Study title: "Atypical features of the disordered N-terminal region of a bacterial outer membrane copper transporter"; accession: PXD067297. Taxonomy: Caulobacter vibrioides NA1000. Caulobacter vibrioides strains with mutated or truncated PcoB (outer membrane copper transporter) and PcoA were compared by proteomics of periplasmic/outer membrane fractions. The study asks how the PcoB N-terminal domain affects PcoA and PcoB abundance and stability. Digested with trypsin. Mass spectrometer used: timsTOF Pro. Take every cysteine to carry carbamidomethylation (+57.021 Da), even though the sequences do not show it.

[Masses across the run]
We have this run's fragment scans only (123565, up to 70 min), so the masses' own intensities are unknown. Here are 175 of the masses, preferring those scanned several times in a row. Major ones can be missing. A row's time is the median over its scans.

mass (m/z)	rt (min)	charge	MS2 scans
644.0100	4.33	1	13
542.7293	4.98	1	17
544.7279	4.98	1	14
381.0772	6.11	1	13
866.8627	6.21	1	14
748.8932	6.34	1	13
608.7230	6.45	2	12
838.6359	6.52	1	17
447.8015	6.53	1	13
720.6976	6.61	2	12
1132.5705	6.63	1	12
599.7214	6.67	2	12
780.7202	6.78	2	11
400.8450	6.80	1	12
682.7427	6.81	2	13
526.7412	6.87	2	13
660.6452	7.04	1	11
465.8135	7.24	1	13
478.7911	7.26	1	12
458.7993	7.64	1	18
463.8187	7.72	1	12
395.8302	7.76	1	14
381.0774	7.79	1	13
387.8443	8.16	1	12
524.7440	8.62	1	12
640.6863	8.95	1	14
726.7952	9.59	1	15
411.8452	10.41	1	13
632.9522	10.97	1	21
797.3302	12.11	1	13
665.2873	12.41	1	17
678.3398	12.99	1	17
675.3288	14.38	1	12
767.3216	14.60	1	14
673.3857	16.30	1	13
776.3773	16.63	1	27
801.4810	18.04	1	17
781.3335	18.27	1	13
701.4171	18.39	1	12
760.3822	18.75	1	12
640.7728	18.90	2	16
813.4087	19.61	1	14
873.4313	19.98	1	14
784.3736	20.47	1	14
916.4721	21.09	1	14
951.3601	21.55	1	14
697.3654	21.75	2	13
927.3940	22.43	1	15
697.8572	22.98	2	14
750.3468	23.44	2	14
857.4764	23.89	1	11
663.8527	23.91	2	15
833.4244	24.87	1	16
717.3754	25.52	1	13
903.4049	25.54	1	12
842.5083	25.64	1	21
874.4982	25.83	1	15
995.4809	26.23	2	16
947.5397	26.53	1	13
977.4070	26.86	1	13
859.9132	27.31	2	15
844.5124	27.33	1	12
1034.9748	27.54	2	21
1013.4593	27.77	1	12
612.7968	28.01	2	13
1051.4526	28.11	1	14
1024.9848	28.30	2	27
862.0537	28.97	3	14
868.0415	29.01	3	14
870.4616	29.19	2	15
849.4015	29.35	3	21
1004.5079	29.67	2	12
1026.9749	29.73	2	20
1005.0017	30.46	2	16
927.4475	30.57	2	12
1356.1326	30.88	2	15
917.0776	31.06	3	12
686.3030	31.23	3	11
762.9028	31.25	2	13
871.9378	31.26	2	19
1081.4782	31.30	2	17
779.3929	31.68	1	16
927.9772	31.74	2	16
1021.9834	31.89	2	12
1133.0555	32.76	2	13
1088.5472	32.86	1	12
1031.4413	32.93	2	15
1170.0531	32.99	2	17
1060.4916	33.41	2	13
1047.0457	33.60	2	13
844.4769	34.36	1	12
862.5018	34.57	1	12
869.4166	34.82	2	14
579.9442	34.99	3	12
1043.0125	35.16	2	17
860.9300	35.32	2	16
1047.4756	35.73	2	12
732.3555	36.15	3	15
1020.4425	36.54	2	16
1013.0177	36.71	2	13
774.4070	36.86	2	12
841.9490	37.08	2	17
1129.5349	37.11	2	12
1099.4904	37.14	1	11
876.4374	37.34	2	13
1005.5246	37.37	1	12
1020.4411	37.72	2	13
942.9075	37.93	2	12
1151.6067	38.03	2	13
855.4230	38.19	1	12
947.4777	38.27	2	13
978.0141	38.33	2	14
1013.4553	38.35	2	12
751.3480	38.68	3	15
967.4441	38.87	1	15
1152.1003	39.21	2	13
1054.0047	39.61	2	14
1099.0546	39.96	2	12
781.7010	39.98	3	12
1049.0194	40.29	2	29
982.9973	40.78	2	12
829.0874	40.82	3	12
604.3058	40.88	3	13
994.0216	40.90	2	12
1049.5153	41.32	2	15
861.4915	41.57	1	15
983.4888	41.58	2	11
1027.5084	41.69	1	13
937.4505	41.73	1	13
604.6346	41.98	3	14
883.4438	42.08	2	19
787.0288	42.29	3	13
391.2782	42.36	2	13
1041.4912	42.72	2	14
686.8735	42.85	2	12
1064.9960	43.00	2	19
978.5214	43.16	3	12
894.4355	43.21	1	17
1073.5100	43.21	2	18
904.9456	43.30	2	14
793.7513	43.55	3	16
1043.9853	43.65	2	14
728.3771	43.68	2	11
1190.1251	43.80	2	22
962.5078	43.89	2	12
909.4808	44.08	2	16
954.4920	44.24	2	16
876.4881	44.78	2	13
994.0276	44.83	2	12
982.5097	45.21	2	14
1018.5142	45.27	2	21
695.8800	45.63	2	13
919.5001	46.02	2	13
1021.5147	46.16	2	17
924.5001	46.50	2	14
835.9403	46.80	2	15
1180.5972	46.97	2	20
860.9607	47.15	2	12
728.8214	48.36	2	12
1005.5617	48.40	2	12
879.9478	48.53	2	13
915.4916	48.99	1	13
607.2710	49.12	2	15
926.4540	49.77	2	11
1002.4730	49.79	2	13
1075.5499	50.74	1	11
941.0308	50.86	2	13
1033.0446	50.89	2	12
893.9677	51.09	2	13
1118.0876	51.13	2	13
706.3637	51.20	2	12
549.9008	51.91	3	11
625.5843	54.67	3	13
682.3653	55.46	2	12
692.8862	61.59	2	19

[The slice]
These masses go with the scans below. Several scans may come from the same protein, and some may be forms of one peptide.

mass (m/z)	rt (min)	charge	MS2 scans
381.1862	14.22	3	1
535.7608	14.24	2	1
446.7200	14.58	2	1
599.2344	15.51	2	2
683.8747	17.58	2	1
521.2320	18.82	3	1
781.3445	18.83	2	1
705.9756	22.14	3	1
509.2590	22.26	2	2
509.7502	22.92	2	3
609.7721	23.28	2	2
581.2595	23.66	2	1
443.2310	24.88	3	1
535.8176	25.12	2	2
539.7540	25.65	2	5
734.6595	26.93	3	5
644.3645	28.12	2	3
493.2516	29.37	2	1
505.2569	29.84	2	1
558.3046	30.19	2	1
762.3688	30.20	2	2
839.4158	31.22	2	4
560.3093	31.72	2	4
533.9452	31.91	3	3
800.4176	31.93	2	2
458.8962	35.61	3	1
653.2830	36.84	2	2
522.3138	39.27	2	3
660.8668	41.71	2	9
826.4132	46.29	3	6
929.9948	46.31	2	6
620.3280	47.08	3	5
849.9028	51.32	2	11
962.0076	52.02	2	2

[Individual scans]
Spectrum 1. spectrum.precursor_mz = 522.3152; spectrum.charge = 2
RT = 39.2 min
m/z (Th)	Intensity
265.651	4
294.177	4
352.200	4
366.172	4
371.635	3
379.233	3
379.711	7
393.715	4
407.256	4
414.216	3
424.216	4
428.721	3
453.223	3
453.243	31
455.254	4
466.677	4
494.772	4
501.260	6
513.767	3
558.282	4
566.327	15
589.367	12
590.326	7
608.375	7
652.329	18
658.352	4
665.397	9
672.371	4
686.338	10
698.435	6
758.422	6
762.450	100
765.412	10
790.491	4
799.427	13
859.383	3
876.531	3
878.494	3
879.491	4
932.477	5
Possible sequences:
#1 APIPVLPTVH (0.75)
Peak identities: 453.243 -> y4, 566.327 -> y5, 665.397 -> y6, 762.450 -> y7, 379.233 -> b4

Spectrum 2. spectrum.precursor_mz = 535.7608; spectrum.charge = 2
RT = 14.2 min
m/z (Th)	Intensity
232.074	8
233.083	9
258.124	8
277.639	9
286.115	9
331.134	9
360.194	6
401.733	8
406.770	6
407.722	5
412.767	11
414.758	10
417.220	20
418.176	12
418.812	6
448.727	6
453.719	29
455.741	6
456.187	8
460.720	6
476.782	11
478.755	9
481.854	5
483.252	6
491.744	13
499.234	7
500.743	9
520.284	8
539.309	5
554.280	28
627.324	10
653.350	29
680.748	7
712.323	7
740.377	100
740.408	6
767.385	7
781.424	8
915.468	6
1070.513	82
Possible sequences:
#1 ACVSVHGANR (0.99)
Peak identities: 360.194 -> y3, 417.220 -> y4, 554.280 -> y5, 277.639 -> y5 2+, 653.350 -> y6, 740.377 -> y7, 232.074 -> b2, 418.176 -> b4, 499.234 -> b5-H2O, 1070.513 -> prec

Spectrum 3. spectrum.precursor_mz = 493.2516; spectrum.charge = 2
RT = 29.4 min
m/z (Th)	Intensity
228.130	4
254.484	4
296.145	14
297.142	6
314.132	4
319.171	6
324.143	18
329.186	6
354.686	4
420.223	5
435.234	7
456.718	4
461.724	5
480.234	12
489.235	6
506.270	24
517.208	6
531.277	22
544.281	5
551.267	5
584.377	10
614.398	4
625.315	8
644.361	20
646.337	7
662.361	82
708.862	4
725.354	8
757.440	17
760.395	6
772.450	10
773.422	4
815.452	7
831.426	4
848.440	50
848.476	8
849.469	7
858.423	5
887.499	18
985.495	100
Possible sequences:
#1 HWGVPFSR (0.60)
Peak identities: 506.270 -> y4, 662.361 -> y6, 848.440 -> y7, 324.143 -> b2, 480.234 -> b4, 985.495 -> prec

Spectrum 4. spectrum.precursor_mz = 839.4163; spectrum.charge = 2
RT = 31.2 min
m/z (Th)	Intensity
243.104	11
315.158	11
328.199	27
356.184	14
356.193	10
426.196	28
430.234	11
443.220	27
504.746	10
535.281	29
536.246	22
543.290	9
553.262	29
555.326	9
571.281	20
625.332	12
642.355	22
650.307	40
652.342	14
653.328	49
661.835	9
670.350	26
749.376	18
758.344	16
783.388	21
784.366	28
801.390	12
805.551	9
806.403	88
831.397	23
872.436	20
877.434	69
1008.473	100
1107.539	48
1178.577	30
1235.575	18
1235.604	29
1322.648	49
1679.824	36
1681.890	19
Possible sequences:
#1 GANLSGAVMAGVDTSTAR (0.99)
Peak identities: 535.281 -> y5, 650.307 -> y6, 749.376 -> y7, 806.403 -> y8, 877.434 -> y9, 1008.473 -> y10, 504.746 -> y10 2+, 1107.539 -> y11, 1178.577 -> y12, 1235.604 -> y13, 1322.648 -> y14, 243.104 -> b3, 356.193 -> b4, 443.220 -> b5, 571.281 -> b7, 670.350 -> b8, 801.390 -> b9, 872.436 -> b10, 426.196 -> b5-NH3, 652.342 -> b8-H2O, 653.328 -> b8-NH3, 783.388 -> b9-H2O, 784.366 -> b9-NH3, 328.199 -> a4, 543.290 -> a7, 642.355 -> a8

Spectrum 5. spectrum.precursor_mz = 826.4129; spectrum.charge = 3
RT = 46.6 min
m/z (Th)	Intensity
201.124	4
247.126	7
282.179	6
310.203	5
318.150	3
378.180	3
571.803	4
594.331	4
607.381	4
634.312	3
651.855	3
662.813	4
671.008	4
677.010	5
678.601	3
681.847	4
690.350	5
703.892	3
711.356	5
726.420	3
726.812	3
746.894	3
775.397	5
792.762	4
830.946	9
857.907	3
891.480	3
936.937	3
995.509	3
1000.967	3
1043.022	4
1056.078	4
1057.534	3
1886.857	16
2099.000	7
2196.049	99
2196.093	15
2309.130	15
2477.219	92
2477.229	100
Possible sequences:
#1 APIPVLPTVHYNMGGIPTNYHGE (0.40)
Peak identities: 726.812 -> y13 2+, 1886.857 -> y17, 2099.000 -> y19, 2196.049 -> y20, 2309.130 -> y21, 282.179 -> b3, 651.855 -> b12 2+, 830.946 -> b16 2+, 2477.219 -> prec, 607.381 -> int. PVLPTV

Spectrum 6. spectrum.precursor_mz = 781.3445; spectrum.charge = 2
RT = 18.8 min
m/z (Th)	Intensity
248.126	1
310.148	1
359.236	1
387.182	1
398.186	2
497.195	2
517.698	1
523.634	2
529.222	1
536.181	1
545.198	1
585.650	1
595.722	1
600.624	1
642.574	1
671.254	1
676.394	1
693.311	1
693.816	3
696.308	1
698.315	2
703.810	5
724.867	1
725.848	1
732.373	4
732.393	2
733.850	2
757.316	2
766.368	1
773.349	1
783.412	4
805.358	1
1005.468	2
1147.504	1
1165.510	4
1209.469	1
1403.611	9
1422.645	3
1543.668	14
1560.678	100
Possible sequences:
#1 SAHTCTGDGNAMALR (0.75)
Peak identities: 359.236 -> y3, 732.373 -> y7, 1005.468 -> y10, 1165.510 -> y11, 1403.611 -> y13, 1147.504 -> y11-H2O

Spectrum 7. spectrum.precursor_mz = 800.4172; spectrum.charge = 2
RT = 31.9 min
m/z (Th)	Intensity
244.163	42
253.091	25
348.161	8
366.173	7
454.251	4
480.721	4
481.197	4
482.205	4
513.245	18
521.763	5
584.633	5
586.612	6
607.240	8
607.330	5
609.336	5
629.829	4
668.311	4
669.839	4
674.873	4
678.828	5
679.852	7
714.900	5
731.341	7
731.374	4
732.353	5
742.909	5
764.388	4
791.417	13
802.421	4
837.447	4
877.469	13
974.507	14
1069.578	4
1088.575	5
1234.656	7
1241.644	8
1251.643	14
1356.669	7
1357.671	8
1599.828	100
Possible sequences:
#1 DHIFLHLDHLDPK (0.99)
Peak identities: 244.163 -> y2, 609.336 -> y5, 837.447 -> y7, 974.507 -> y8, 1234.656 -> y10, 742.909 -> y12 2+, 253.091 -> b2, 366.173 -> b3, 513.245 -> b4, 1241.644 -> b10, 1356.669 -> b11, 678.828 -> b11 2+, 1069.578 -> y9-H2O, 348.161 -> b3-H2O, 669.839 -> b11-H2O 2+, 791.417 -> prec-H2O 2+, 1599.828 -> prec, 1357.671 -> b11 isotope

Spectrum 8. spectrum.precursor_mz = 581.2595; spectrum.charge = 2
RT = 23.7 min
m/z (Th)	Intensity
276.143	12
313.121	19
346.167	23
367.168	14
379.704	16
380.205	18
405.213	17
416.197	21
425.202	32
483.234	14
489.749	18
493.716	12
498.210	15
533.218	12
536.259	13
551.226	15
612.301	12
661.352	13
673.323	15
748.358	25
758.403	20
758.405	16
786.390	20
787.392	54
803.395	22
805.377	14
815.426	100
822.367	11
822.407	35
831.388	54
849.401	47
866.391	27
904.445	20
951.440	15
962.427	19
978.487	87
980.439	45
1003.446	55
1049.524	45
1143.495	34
Possible sequences:
#1 TGHAMLHTMY (0.99)
Peak identities: 313.121 -> y2, 551.226 -> y4, 866.391 -> y7, 1003.446 -> y8, 367.168 -> b4, 498.210 -> b5, 748.358 -> b7, 849.401 -> b8, 425.202 -> b8 2+, 980.439 -> b9, 533.218 -> y4-H2O, 831.388 -> b8-H2O, 416.197 -> b8-H2O 2+, 962.427 -> b9-H2O, 483.234 -> int. MLHT

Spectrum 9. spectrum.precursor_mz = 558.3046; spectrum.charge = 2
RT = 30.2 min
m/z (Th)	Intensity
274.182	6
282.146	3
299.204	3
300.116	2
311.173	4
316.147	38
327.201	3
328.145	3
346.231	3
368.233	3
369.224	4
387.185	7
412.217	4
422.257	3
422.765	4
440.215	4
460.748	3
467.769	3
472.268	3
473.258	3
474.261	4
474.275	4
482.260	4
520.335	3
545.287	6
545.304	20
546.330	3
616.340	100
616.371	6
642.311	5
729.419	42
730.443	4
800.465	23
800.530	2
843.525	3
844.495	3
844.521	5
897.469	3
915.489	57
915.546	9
Possible sequences:
#1 SIDAIAAEAVR (0.99)
Peak identities: 474.261 -> y4, 545.304 -> y5, 616.340 -> y6, 729.419 -> y7, 800.465 -> y8, 915.489 -> y9, 316.147 -> b3, 387.185 -> b4, 897.469 -> y9-H2O, 482.260 -> b5-H2O, 327.201 -> int. AIAA

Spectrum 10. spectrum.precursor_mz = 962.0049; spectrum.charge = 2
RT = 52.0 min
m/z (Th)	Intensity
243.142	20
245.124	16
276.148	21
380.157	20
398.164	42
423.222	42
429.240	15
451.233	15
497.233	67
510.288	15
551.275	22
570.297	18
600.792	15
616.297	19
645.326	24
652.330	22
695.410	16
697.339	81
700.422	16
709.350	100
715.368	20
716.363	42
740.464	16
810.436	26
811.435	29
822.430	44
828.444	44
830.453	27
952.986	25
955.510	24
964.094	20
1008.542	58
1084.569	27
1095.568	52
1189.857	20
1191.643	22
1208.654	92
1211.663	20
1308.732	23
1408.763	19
Possible sequences:
#1 AADGTVTVLSSVIGTQFEK (0.99)
Peak identities: 423.222 -> y3, 551.275 -> y4, 652.330 -> y5, 709.350 -> y6, 822.430 -> y7, 1008.542 -> y9, 1095.568 -> y10, 1208.654 -> y11, 1408.763 -> y13, 616.297 -> b7, 715.368 -> b8, 828.444 -> b9, 1191.643 -> y11-NH3, 398.164 -> b5-H2O, 497.233 -> b6-H2O, 697.339 -> b8-H2O, 810.436 -> b9-H2O, 952.986 -> prec-H2O 2+

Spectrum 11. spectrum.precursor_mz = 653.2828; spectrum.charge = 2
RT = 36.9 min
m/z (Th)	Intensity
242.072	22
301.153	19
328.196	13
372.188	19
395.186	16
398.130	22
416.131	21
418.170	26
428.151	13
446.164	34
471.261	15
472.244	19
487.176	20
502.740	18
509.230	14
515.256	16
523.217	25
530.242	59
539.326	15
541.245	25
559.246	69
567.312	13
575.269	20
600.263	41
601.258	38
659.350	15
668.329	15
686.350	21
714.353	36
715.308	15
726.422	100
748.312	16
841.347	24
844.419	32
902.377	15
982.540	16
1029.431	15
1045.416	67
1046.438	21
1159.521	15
Possible sequences:
#1 GSDWLGDQDAIE (0.80)
Peak identities: 575.269 -> y5, 446.164 -> b4, 559.246 -> b5, 1045.416 -> b10, 428.151 -> b4-H2O, 541.245 -> b5-H2O, 841.347 -> b8-H2O, 418.170 -> a4

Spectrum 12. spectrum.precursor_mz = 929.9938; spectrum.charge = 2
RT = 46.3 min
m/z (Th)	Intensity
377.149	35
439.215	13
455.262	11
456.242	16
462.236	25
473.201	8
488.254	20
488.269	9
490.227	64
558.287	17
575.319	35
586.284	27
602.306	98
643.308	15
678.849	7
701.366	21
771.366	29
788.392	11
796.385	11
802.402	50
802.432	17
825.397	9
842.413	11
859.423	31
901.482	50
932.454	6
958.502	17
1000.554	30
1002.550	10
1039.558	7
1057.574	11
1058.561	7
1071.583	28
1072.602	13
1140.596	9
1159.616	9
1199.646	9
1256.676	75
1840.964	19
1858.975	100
Possible sequences:
#1 FDNLIGQAVVTVNGAANR (0.99)
Peak identities: 488.254 -> y5, 602.306 -> y6, 701.366 -> y7, 802.402 -> y8, 901.482 -> y9, 1000.554 -> y10, 1071.583 -> y11, 1199.646 -> y12, 1256.676 -> y13, 377.149 -> b3, 490.227 -> b4, 788.392 -> b7, 859.423 -> b8, 958.502 -> b9, 1057.574 -> b10, 473.201 -> b4-NH3, 586.284 -> b5-NH3, 643.308 -> b6-NH3, 771.366 -> b7-NH3, 842.413 -> b8-NH3, 1039.558 -> b10-H2O, 1140.596 -> b11-H2O, 462.236 -> a4, 1858.975 -> prec, 456.242 -> int. DNLI

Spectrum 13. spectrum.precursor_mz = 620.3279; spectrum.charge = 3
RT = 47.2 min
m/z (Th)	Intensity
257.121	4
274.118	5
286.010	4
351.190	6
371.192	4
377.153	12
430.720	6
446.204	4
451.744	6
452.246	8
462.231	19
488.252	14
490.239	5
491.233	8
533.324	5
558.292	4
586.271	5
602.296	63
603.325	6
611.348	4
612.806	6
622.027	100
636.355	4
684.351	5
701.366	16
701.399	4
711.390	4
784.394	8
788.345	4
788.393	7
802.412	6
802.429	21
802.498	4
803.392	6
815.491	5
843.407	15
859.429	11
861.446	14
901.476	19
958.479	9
Same neutral mass as scan 12, at another charge. Recurring here: scan 12's b4, b7, b8, y5, y6, y7, y8 and y9.
Possible sequences:
#1 FDNLIGQAVVTVNGAANR (0.99)
Peak identities: 488.252 -> y5, 602.296 -> y6, 701.366 -> y7, 351.190 -> y7 2+, 802.412 -> y8, 901.476 -> y9, 490.239 -> b4, 603.325 -> b5, 788.393 -> b7, 859.429 -> b8, 684.351 -> y7-NH3, 784.394 -> y8-H2O, 462.231 -> a4

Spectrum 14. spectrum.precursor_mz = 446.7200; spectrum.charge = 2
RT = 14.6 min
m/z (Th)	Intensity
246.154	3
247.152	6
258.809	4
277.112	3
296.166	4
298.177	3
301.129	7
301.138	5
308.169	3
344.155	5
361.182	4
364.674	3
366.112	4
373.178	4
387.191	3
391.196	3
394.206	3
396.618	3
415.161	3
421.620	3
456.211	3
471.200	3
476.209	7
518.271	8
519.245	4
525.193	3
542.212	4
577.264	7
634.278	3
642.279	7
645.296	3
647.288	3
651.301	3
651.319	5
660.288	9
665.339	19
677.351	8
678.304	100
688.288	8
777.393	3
Possible sequences:
#1 TLTTDDAR (0.99)
Peak identities: 246.154 -> y2, 361.182 -> y3, 476.209 -> y4, 678.304 -> y6, 647.288 -> b6, 344.155 -> y3-NH3, 660.288 -> y6-H2O, 387.191 -> y7-H2O 2+, 298.177 -> b3-H2O

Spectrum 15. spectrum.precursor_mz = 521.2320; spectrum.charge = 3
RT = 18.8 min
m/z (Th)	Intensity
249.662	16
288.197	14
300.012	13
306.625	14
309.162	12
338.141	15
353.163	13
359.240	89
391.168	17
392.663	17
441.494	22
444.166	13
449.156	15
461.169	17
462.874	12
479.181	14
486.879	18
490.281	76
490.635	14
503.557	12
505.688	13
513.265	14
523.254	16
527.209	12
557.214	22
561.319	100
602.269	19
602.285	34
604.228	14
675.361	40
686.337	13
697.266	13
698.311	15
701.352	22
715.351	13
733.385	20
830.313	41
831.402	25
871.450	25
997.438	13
Possible sequences:
#1 SAHTCTGDGNAMALR (0.90)
Peak identities: 359.240 -> y3, 490.281 -> y4, 561.319 -> y5, 675.361 -> y6, 557.214 -> b5, 830.313 -> b8, 444.166 -> b9 2+, 715.351 -> y7-NH3

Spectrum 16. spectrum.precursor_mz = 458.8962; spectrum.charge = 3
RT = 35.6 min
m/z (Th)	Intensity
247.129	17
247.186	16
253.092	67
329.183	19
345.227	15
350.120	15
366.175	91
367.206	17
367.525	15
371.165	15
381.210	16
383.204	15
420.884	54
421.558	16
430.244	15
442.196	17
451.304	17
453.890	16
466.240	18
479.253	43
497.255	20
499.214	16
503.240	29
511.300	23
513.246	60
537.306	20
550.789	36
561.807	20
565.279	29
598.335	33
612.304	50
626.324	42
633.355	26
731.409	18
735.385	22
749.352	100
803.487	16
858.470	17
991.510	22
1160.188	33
Against scan 7, this peptide measures about 225.15 Da lighter. Shared peaks include scan 7's b2, b3 and b4. Shifted by that mass: scan 7's y7 to 612.304 (y5 here), y8 to 749.352 (y6 here).
Possible sequences:
#1 DHIFLHLDHLD (0.99)
Peak identities: 247.129 -> y2, 499.214 -> y4, 612.304 -> y5, 749.352 -> y6, 561.807 -> y9 2+, 253.092 -> b2, 366.175 -> b3, 513.246 -> b4, 626.324 -> b5, 991.510 -> b8, 858.470 -> b7-H2O, 598.335 -> a5, 503.240 -> int. HLDH, 511.300 -> int. HIFL

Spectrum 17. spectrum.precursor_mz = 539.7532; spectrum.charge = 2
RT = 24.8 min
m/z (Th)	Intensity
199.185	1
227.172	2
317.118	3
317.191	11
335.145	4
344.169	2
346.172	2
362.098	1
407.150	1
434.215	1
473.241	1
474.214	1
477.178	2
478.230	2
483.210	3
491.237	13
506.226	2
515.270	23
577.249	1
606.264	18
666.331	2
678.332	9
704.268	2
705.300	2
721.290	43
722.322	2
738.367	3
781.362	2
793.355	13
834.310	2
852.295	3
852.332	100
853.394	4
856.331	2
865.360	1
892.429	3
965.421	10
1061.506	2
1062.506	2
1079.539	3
Possible sequences:
#1 LIMDDGVCR (0.99)
Peak identities: 335.145 -> y2, 434.215 -> y3, 491.237 -> y4, 606.264 -> y5, 721.290 -> y6, 852.332 -> y7, 965.421 -> y8, 483.210 -> y8 2+, 227.172 -> b2, 473.241 -> b4, 474.214 -> y4-NH3, 704.268 -> y6-NH3, 362.098 -> int. MDD

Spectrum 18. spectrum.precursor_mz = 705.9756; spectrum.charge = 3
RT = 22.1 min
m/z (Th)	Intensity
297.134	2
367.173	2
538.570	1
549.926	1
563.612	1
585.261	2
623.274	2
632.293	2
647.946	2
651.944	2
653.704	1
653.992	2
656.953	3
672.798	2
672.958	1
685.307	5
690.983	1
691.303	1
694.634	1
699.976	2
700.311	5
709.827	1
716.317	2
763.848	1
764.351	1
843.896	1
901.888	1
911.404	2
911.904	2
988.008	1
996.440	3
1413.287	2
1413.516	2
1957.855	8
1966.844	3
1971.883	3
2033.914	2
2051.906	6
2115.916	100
Possible sequences:
#1 TGHAM[Oxidation]LHTMYGQSLAHDTE (0.85)
#2 TGHAMLHTM[Oxidation]YGQSLAHDTE (0.05)
These differ only in where the modification sits.
Peak identities, assuming the first: 1957.855 -> y17, 367.173 -> b4, 764.351 -> b7, 996.440 -> b9, 672.798 -> b12 2+, 716.317 -> b13 2+, 763.848 -> b14-H2O 2+, 699.976 -> prec-H2O 3+, 700.311 -> prec-NH3 3+, 2115.916 -> prec

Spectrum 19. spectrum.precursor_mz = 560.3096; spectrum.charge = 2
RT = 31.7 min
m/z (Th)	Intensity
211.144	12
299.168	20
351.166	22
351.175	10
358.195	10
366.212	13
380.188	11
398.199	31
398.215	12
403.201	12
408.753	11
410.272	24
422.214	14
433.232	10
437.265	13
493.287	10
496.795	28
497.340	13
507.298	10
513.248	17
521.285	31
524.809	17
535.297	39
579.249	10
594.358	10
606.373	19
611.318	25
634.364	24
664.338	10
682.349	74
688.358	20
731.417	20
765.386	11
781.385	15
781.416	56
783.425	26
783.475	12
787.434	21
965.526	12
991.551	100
Possible sequences:
#1 GAPLVAVNHLE (0.99)
Peak identities: 398.199 -> y3, 611.318 -> y5, 682.349 -> y6, 781.416 -> y7, 991.551 -> y9, 380.188 -> y3-H2O, 664.338 -> y6-H2O, 351.175 -> int. VNH, 422.214 -> int. AVNH, 594.358 -> int. PLVAVN

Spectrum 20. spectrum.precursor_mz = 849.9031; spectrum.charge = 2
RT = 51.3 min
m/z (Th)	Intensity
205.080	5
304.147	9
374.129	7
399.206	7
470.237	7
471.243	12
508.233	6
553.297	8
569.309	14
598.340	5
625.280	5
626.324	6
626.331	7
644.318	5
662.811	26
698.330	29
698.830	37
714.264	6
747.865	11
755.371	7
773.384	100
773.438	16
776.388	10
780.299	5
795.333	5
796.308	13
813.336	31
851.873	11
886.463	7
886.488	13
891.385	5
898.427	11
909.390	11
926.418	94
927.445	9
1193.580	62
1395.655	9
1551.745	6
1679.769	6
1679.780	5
Possible sequences:
#1 SGDNPDQVIPGLMAVGE (0.99)
Peak identities: 205.080 -> y2, 304.147 -> y3, 773.384 -> y8, 886.463 -> y9, 374.129 -> b4, 714.264 -> b7, 813.336 -> b8, 926.418 -> b9, 1193.580 -> b12, 1395.655 -> b14, 1551.745 -> b16, 755.371 -> y8-H2O, 795.333 -> b8-H2O, 796.308 -> b8-NH3, 909.390 -> b9-NH3, 898.427 -> a9, 399.206 -> int. PGLM, 553.297 -> int. PDQVI, 569.309 -> int. PGLMAV

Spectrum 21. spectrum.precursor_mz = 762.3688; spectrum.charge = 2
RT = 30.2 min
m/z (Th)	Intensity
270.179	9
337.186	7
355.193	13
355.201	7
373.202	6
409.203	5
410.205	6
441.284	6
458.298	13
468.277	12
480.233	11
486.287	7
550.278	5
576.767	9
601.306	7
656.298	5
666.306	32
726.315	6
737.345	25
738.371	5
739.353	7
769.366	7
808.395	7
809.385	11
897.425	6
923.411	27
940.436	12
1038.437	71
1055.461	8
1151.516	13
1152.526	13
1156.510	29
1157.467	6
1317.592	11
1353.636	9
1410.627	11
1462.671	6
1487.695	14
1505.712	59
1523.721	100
Possible sequences:
#1 LGTTIDDAAGEAFDK (0.99)
Peak identities: 409.203 -> y3, 666.306 -> y6, 737.345 -> y7, 808.395 -> y8, 923.411 -> y9, 1038.437 -> y10, 1151.516 -> y11, 1353.636 -> y13, 1410.627 -> y14, 373.202 -> b4, 486.287 -> b5, 355.201 -> b4-H2O, 468.277 -> b5-H2O, 769.366 -> b8-H2O, 897.425 -> b10-H2O, 458.298 -> a5, 1523.721 -> prec, 1152.526 -> y11 isotope

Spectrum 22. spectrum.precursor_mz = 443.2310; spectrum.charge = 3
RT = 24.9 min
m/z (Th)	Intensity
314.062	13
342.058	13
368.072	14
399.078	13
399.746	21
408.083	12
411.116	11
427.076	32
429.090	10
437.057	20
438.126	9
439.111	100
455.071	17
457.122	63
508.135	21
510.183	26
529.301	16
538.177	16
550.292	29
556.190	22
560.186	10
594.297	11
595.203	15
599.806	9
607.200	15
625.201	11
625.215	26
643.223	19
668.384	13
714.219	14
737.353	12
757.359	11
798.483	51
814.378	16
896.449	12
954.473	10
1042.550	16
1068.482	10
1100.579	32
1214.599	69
Possible sequences:
#1 LDGEDLRPLGDK (0.99)
Peak identities: 529.301 -> y5, 798.483 -> y7, 399.746 -> y7 2+, 1042.550 -> y9, 550.292 -> y10 2+, 1214.599 -> y11, 896.449 -> b8

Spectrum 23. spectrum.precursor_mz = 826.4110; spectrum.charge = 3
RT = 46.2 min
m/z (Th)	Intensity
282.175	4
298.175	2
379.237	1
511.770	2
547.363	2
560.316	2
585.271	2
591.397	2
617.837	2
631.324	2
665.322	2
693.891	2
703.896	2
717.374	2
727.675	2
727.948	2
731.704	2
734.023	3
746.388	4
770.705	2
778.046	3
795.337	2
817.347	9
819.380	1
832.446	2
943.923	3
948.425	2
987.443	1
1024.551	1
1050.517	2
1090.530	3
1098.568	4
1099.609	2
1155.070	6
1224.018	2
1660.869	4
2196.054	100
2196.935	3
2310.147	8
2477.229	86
Possible sequences:
#1 APIPVLPTVHYNMGGIPTNYHGE (0.90)
Peak identities: 817.347 -> y7, 987.443 -> y9, 795.337 -> y14 2+, 943.923 -> y17 2+, 2196.054 -> y20, 1155.070 -> y21 2+, 379.237 -> b4, 591.397 -> b6, 717.374 -> b13 2+, 1660.869 -> b16, 2477.229 -> prec, 298.175 -> int. PTV

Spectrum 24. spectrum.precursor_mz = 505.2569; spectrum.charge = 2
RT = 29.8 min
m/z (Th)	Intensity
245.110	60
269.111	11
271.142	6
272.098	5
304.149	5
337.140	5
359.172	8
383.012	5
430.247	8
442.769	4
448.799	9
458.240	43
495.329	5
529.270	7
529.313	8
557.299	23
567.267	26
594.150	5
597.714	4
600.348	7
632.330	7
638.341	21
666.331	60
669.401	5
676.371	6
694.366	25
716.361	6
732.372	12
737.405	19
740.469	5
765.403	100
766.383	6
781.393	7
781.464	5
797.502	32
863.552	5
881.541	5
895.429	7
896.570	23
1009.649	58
Possible sequences:
#1 HAPFGGVVPE (0.65)
Peak identities: 245.110 -> y2, 557.299 -> y6, 567.267 -> b6, 666.331 -> b7, 765.403 -> b8, 638.341 -> a7, 737.405 -> a8, 359.172 -> int. PFGG, 458.240 -> int. PFGGV

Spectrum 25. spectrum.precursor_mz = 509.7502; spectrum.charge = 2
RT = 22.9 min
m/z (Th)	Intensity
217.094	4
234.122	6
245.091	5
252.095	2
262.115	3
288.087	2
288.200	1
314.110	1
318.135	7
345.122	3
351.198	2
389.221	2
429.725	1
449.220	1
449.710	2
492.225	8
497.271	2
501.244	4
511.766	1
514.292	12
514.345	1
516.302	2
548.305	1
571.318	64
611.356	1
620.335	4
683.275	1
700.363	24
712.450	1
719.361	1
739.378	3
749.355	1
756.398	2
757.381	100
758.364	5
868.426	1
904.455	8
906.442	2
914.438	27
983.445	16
Possible sequences:
#1 NFGEGPIQ[Deamidated]R (0.95)
Peak identities: 514.292 -> y4, 571.318 -> y5, 700.363 -> y6, 757.381 -> y7, 904.455 -> y8, 262.115 -> b2, 497.271 -> y4-NH3, 739.378 -> y7-H2O, 245.091 -> b2-NH3, 234.122 -> a2, 501.244 -> prec-NH3 2+

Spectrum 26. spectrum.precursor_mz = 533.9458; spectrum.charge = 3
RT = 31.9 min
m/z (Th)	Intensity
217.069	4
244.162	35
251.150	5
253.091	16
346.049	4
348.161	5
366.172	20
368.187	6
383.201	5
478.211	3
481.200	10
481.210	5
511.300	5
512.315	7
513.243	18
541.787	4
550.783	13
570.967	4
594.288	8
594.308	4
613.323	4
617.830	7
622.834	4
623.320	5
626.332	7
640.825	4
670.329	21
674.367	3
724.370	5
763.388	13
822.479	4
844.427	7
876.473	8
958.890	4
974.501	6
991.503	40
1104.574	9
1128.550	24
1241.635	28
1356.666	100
The same neutral mass as scan 7, in a different charge state and at about the same time. Recurring here: scan 7's b2, b3, b4, b10, b11, y2 and y8.
Possible sequences:
#1 DHIFLHLDHLDPK (0.99)
Peak identities: 244.162 -> y2, 724.370 -> y6, 974.501 -> y8, 617.830 -> y10 2+, 674.367 -> y11 2+, 253.091 -> b2, 366.172 -> b3, 513.243 -> b4, 626.332 -> b5, 763.388 -> b6, 876.473 -> b7, 991.503 -> b8, 1128.550 -> b9, 1241.635 -> b10, 1356.666 -> b11, 348.161 -> b3-H2O, 251.150 -> int. HI, 481.200 -> int. DHLD, 511.300 -> int. HIFL

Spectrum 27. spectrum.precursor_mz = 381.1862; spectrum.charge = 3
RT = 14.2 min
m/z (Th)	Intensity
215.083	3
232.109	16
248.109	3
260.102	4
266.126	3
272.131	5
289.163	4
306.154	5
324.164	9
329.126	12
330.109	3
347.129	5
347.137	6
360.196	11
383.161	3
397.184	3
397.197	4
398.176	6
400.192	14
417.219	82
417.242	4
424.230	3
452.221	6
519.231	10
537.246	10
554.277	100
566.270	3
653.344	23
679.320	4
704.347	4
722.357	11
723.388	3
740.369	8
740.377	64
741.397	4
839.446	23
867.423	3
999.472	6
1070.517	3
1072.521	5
Relative to scan 2, this peptide measures about 71.03 Da heavier. Recurring here: scan 2's y3, y4, y5, y6 and y7.
Possible sequences:
#1 AACVSVHGANR (0.99)
Peak identities: 289.163 -> y2, 360.196 -> y3, 417.219 -> y4, 554.277 -> y5, 653.344 -> y6, 740.377 -> y7, 839.446 -> y8, 999.472 -> y9, 1070.517 -> y10, 272.131 -> y2-NH3, 400.192 -> y4-NH3, 537.246 -> y5-NH3, 722.357 -> y7-H2O, 266.126 -> int. HGA, 306.154 -> int. SVH-H2O, 324.164 -> int. SVH, 329.126 -> int. CVS-H2O, 347.137 -> int. CVS

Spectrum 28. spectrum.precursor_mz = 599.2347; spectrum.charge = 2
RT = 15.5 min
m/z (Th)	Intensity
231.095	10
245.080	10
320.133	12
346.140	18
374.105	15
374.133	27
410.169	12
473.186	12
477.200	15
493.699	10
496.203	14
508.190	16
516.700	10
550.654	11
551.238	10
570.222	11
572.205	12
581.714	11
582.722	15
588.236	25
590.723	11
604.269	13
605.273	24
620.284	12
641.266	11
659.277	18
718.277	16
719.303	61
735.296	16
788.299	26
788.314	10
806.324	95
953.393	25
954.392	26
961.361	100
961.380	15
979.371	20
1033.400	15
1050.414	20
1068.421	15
Possible sequences:
#1 EDFSDRNDAE (0.99)
Peak identities: 604.269 -> y5, 719.303 -> y6, 806.324 -> y7, 953.393 -> y8, 477.200 -> y8 2+, 1068.421 -> y9, 245.080 -> b2, 979.371 -> b8, 1050.414 -> b9, 788.314 -> y7-H2O, 374.133 -> b3-H2O, 961.361 -> b8-H2O, 1033.400 -> b9-NH3, 516.700 -> b9-H2O 2+, 590.723 -> prec-NH3 2+, 954.392 -> y8 isotope

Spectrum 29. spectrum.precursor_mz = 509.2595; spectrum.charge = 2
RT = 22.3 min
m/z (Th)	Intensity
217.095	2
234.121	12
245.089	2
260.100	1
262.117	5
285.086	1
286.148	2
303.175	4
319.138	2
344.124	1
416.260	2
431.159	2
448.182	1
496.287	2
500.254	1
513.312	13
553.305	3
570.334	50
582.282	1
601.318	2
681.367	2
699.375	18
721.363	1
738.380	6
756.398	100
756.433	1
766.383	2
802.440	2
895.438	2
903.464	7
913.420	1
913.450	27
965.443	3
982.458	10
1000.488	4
Relative to scan 25, the neutral mass is about 0.98 Da lighter. Recurring here: scan 25's b2. Shifted by that mass: scan 25's y4 to 513.312, y5 to 570.334, y6 to 699.375, y7 to 756.398, y8 to 903.464.
Possible sequences:
#1 NFGEGPIQR (0.99)
Peak identities: 303.175 -> y2, 416.260 -> y3, 513.312 -> y4, 570.334 -> y5, 699.375 -> y6, 756.398 -> y7, 903.464 -> y8, 262.117 -> b2, 319.138 -> b3, 448.182 -> b4, 286.148 -> y2-NH3, 496.287 -> y4-NH3, 553.305 -> y5-NH3, 681.367 -> y6-H2O, 738.380 -> y7-H2O, 245.089 -> b2-NH3, 234.121 -> a2, 500.254 -> prec-H2O 2+

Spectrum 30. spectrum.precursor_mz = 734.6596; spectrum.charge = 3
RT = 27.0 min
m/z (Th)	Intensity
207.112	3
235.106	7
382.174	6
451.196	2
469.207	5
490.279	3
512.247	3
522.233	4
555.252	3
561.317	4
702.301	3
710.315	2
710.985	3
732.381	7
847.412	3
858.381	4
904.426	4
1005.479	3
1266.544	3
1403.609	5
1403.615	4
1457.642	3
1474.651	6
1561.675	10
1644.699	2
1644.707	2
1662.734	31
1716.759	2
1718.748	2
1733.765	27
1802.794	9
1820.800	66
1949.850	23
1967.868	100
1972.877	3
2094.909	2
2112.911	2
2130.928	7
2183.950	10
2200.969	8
Possible sequences:
#1 AYFSATSAHTCTGDGNAMALR (0.99)
Peak identities: 490.279 -> y4, 561.317 -> y5, 732.381 -> y7, 847.412 -> y8, 904.426 -> y9, 1005.479 -> y10, 1266.544 -> y12, 1403.615 -> y13, 702.301 -> y13 2+, 1474.651 -> y14, 1561.675 -> y15, 1662.734 -> y16, 1733.765 -> y17, 1820.800 -> y18, 1967.868 -> y19, 2130.928 -> y20, 710.985 -> y20 3+, 235.106 -> b2, 382.174 -> b3, 469.207 -> b4, 1644.707 -> y16-H2O, 1716.759 -> y17-NH3, 858.381 -> y17-H2O 2+, 1802.794 -> y18-H2O, 1949.850 -> y19-H2O, 2112.911 -> y20-H2O, 451.196 -> b4-H2O, 522.233 -> b5-H2O, 710.315 -> b7-H2O, 207.112 -> a2

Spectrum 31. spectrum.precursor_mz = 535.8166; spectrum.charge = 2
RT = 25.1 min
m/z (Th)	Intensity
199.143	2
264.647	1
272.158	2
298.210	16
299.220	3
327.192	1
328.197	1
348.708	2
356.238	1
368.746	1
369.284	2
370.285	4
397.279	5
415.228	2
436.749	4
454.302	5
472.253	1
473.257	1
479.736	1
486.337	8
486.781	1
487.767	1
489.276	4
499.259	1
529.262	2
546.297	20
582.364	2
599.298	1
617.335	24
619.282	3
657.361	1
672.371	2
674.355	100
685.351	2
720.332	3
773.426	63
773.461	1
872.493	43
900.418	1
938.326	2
Possible sequences:
#1 VVVVGAGGSGLR (0.99)
Peak identities: 489.276 -> y5, 546.297 -> y6, 617.335 -> y7, 674.355 -> y8, 773.426 -> y9, 872.493 -> y10, 436.749 -> y10 2+, 199.143 -> b2, 298.210 -> b3, 397.279 -> b4, 454.302 -> b5, 582.364 -> b7, 328.197 -> y3-NH3, 415.228 -> y4-NH3, 472.253 -> y5-NH3, 264.647 -> y6-H2O 2+, 369.284 -> a4

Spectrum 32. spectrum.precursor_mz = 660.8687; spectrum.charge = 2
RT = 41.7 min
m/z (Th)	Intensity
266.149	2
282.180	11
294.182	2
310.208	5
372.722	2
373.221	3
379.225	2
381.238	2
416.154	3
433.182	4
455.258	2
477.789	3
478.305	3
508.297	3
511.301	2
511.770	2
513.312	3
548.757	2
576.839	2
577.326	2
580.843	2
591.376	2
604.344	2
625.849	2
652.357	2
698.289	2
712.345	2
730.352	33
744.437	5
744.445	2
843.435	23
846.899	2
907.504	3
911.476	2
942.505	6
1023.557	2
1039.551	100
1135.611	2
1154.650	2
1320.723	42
Possible sequences:
#1 APIPVLPTVHYN (0.99)
Peak identities: 433.182 -> y3, 730.352 -> y6, 843.435 -> y7, 942.505 -> y8, 1039.551 -> y9, 282.180 -> b3, 478.305 -> b5, 591.376 -> b6, 513.312 -> b10 2+, 416.154 -> y3-NH3, 712.345 -> y6-H2O, 511.770 -> y9-NH3 2+, 1135.611 -> y10-NH3, 652.357 -> prec-NH3 2+, 1320.723 -> prec

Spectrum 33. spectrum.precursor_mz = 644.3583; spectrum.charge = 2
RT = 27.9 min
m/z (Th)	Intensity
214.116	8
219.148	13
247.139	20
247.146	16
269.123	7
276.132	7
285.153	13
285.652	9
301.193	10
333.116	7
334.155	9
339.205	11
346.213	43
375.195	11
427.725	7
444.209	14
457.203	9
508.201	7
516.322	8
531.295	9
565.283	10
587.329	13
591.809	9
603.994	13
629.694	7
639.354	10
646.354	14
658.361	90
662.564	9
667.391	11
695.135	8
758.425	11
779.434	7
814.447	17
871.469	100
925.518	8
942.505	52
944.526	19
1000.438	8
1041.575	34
Possible sequences:
#1 FVVAGGVAANGAVR (0.99)
Peak identities: 587.329 -> y6, 658.361 -> y7, 814.447 -> y9, 871.469 -> y10, 942.505 -> y11, 1041.575 -> y12, 247.146 -> b2, 346.213 -> b3, 531.295 -> b6, 427.725 -> y10-NH3 2+, 219.148 -> a2, 214.116 -> int. GGV, 285.153 -> int. VAGG

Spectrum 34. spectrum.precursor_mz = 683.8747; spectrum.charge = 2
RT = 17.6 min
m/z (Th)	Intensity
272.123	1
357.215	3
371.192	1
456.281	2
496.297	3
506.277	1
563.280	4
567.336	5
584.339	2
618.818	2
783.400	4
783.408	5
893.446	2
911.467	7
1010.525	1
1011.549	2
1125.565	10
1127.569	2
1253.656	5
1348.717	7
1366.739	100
Possible sequences:
#1 LKDVQTDAHLAR (0.99)
Peak identities: 496.297 -> y4, 567.336 -> y5, 783.408 -> y7, 911.467 -> y8, 1010.525 -> y9, 1125.565 -> y10, 563.280 -> y10 2+, 1253.656 -> y11, 357.215 -> b3, 456.281 -> b4, 584.339 -> b5, 893.446 -> y8-H2O, 618.818 -> y11-NH3 2+, 1366.739 -> prec

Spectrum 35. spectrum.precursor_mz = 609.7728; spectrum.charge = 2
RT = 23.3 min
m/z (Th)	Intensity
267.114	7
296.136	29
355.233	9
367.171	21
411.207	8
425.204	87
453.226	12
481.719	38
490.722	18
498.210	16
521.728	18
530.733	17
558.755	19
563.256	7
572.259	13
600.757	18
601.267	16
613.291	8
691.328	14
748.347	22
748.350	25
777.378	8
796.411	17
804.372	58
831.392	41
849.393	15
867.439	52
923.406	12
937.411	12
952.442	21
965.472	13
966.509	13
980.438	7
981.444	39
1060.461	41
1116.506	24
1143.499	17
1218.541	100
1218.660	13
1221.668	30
Relative to scan 8, the neutral mass is about 57.03 Da heavier. Recurring here: that scan's b4, b5, b7, b8, b8 2+ and b9. Shifted by that mass: that scan's y7 to 923.406 (y8 here), y8 to 1060.461 (y9 here).
Possible sequences:
#1 TGHAMLHTMYG (0.99)
Peak identities: 923.406 -> y8, 1060.461 -> y9, 530.733 -> y9 2+, 296.136 -> b3, 367.171 -> b4, 498.210 -> b5, 748.350 -> b7, 849.393 -> b8, 425.204 -> b8 2+, 980.438 -> b9, 490.722 -> b9 2+, 1143.499 -> b10, 572.259 -> b10 2+, 521.728 -> y9-H2O 2+, 831.392 -> b8-H2O, 481.719 -> b9-H2O 2+, 952.442 -> a9, 453.226 -> int. HAML

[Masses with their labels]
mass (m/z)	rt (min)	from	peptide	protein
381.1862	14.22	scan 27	AACVSVHGANR	Succinate dehydrogenase flavoprotein subunit (A0A0H3CCQ9)
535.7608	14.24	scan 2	ACVSVHGANR	Succinate dehydrogenase flavoprotein subunit (A0A0H3CCQ9)
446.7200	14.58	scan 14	TLTTDDAR	tsaD
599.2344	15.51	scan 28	EDFSDRNDAE	Succinate dehydrogenase flavoprotein subunit (A0A0H3CCQ9)
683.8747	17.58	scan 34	LKDVQTDAHLAR	Succinate dehydrogenase flavoprotein subunit (A0A0H3CCQ9)
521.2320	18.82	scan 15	SAHTCTGDGNAMALR	Succinate dehydrogenase flavoprotein subunit (A0A0H3CCQ9)
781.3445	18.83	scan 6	SAHTCTGDGNAMALR (uncertain)	Succinate dehydrogenase flavoprotein subunit (A0A0H3CCQ9), if the peptide is right
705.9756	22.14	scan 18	TGHAM[Oxidation]LHTMYGQSLAHDTE (site uncertain)	Succinate dehydrogenase flavoprotein subunit (A0A0H3CCQ9)
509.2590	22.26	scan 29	NFGEGPIQR	Succinate dehydrogenase flavoprotein subunit (A0A0H3CCQ9)
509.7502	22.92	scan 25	NFGEGPIQ[Deamidated]R	Succinate dehydrogenase flavoprotein subunit (A0A0H3CCQ9)
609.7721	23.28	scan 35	TGHAMLHTMYG	Succinate dehydrogenase flavoprotein subunit (A0A0H3CCQ9)
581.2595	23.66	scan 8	TGHAMLHTMY	Succinate dehydrogenase flavoprotein subunit (A0A0H3CCQ9)
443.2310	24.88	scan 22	LDGEDLRPLGDK	Pentapeptide repeat protein (A0A0H3CBU5)
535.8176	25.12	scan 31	VVVVGAGGSGLR	Succinate dehydrogenase flavoprotein subunit (A0A0H3CCQ9)
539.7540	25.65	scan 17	LIMDDGVCR	Succinate dehydrogenase flavoprotein subunit (A0A0H3CCQ9)
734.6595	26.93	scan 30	AYFSATSAHTCTGDGNAMALR	Succinate dehydrogenase flavoprotein subunit (A0A0H3CCQ9)
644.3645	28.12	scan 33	FVVAGGVAANGAVR	tsaD
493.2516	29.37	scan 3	HWGVPFSR (uncertain)	Succinate dehydrogenase flavoprotein subunit (A0A0H3CCQ9), if the peptide is right
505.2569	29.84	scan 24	HAPFGGVVPE (uncertain)	tsaD, if the peptide is right
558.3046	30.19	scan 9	SIDAIAAEAVR	tsaD
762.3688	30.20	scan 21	LGTTIDDAAGEAFDK	tsaD
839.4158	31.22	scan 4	GANLSGAVMAGVDTSTAR	Pentapeptide repeat protein (A0A0H3CBU5)
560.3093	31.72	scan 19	GAPLVAVNHLE	tsaD
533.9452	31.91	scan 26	DHIFLHLDHLDPK	Succinate dehydrogenase flavoprotein subunit (A0A0H3CCQ9)
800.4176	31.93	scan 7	DHIFLHLDHLDPK	Succinate dehydrogenase flavoprotein subunit (A0A0H3CCQ9)
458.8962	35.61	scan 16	DHIFLHLDHLD	Succinate dehydrogenase flavoprotein subunit (A0A0H3CCQ9)
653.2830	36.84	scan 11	GSDWLGDQDAIE (uncertain)	Succinate dehydrogenase flavoprotein subunit (A0A0H3CCQ9), if the peptide is right
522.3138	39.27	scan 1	APIPVLPTVH (uncertain)	Succinate dehydrogenase flavoprotein subunit (A0A0H3CCQ9), if the peptide is right
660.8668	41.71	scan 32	APIPVLPTVHYN	Succinate dehydrogenase flavoprotein subunit (A0A0H3CCQ9)
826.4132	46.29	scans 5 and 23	APIPVLPTVHYNMGGIPTNYHGE	Succinate dehydrogenase flavoprotein subunit (A0A0H3CCQ9)
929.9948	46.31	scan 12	FDNLIGQAVVTVNGAANR	Succinate dehydrogenase flavoprotein subunit (A0A0H3CCQ9)
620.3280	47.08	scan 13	FDNLIGQAVVTVNGAANR	Succinate dehydrogenase flavoprotein subunit (A0A0H3CCQ9)
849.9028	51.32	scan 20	SGDNPDQVIPGLMAVGE	Succinate dehydrogenase flavoprotein subunit (A0A0H3CCQ9)
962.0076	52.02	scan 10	AADGTVTVLSSVIGTQFEK	tsaD

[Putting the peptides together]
- Scans 2, 7, 8, 12, 13, 15, 16, 17, 18, 20, 23, 25, 26, 27, 28, 29, 30, 31, 32, 34 and 35: 18 peptides of Succinate dehydrogenase flavoprotein subunit (CCNA_03642, A0A0H3CCQ9). These scans cover residues 13-24, 128-136, 144-162, 172-180, 210-230, 310-322, 346-368, 373-400, 433-444, 517-534 and 544-553 of its 595 residues. Scans 1, 3, 5, 6 and 11 may belong here too.
- Scans 4 and 22: 2 peptides of Pentapeptide repeat protein (CCNA_02342, A0A0H3CBU5). These scans cover residues 208-225 and 272-283 of its 421 residues.
- Scans 9, 10, 14, 19, 21 and 33: 6 peptides of tRNA N6-adenosine threonylcarbamoyltransferase (tsaD, Q9ABZ9). These scans cover residues 29-47, 66-76, 115-125, 165-179, 235-242 and 279-292 of its 367 residues. Scan 24 may belong here too.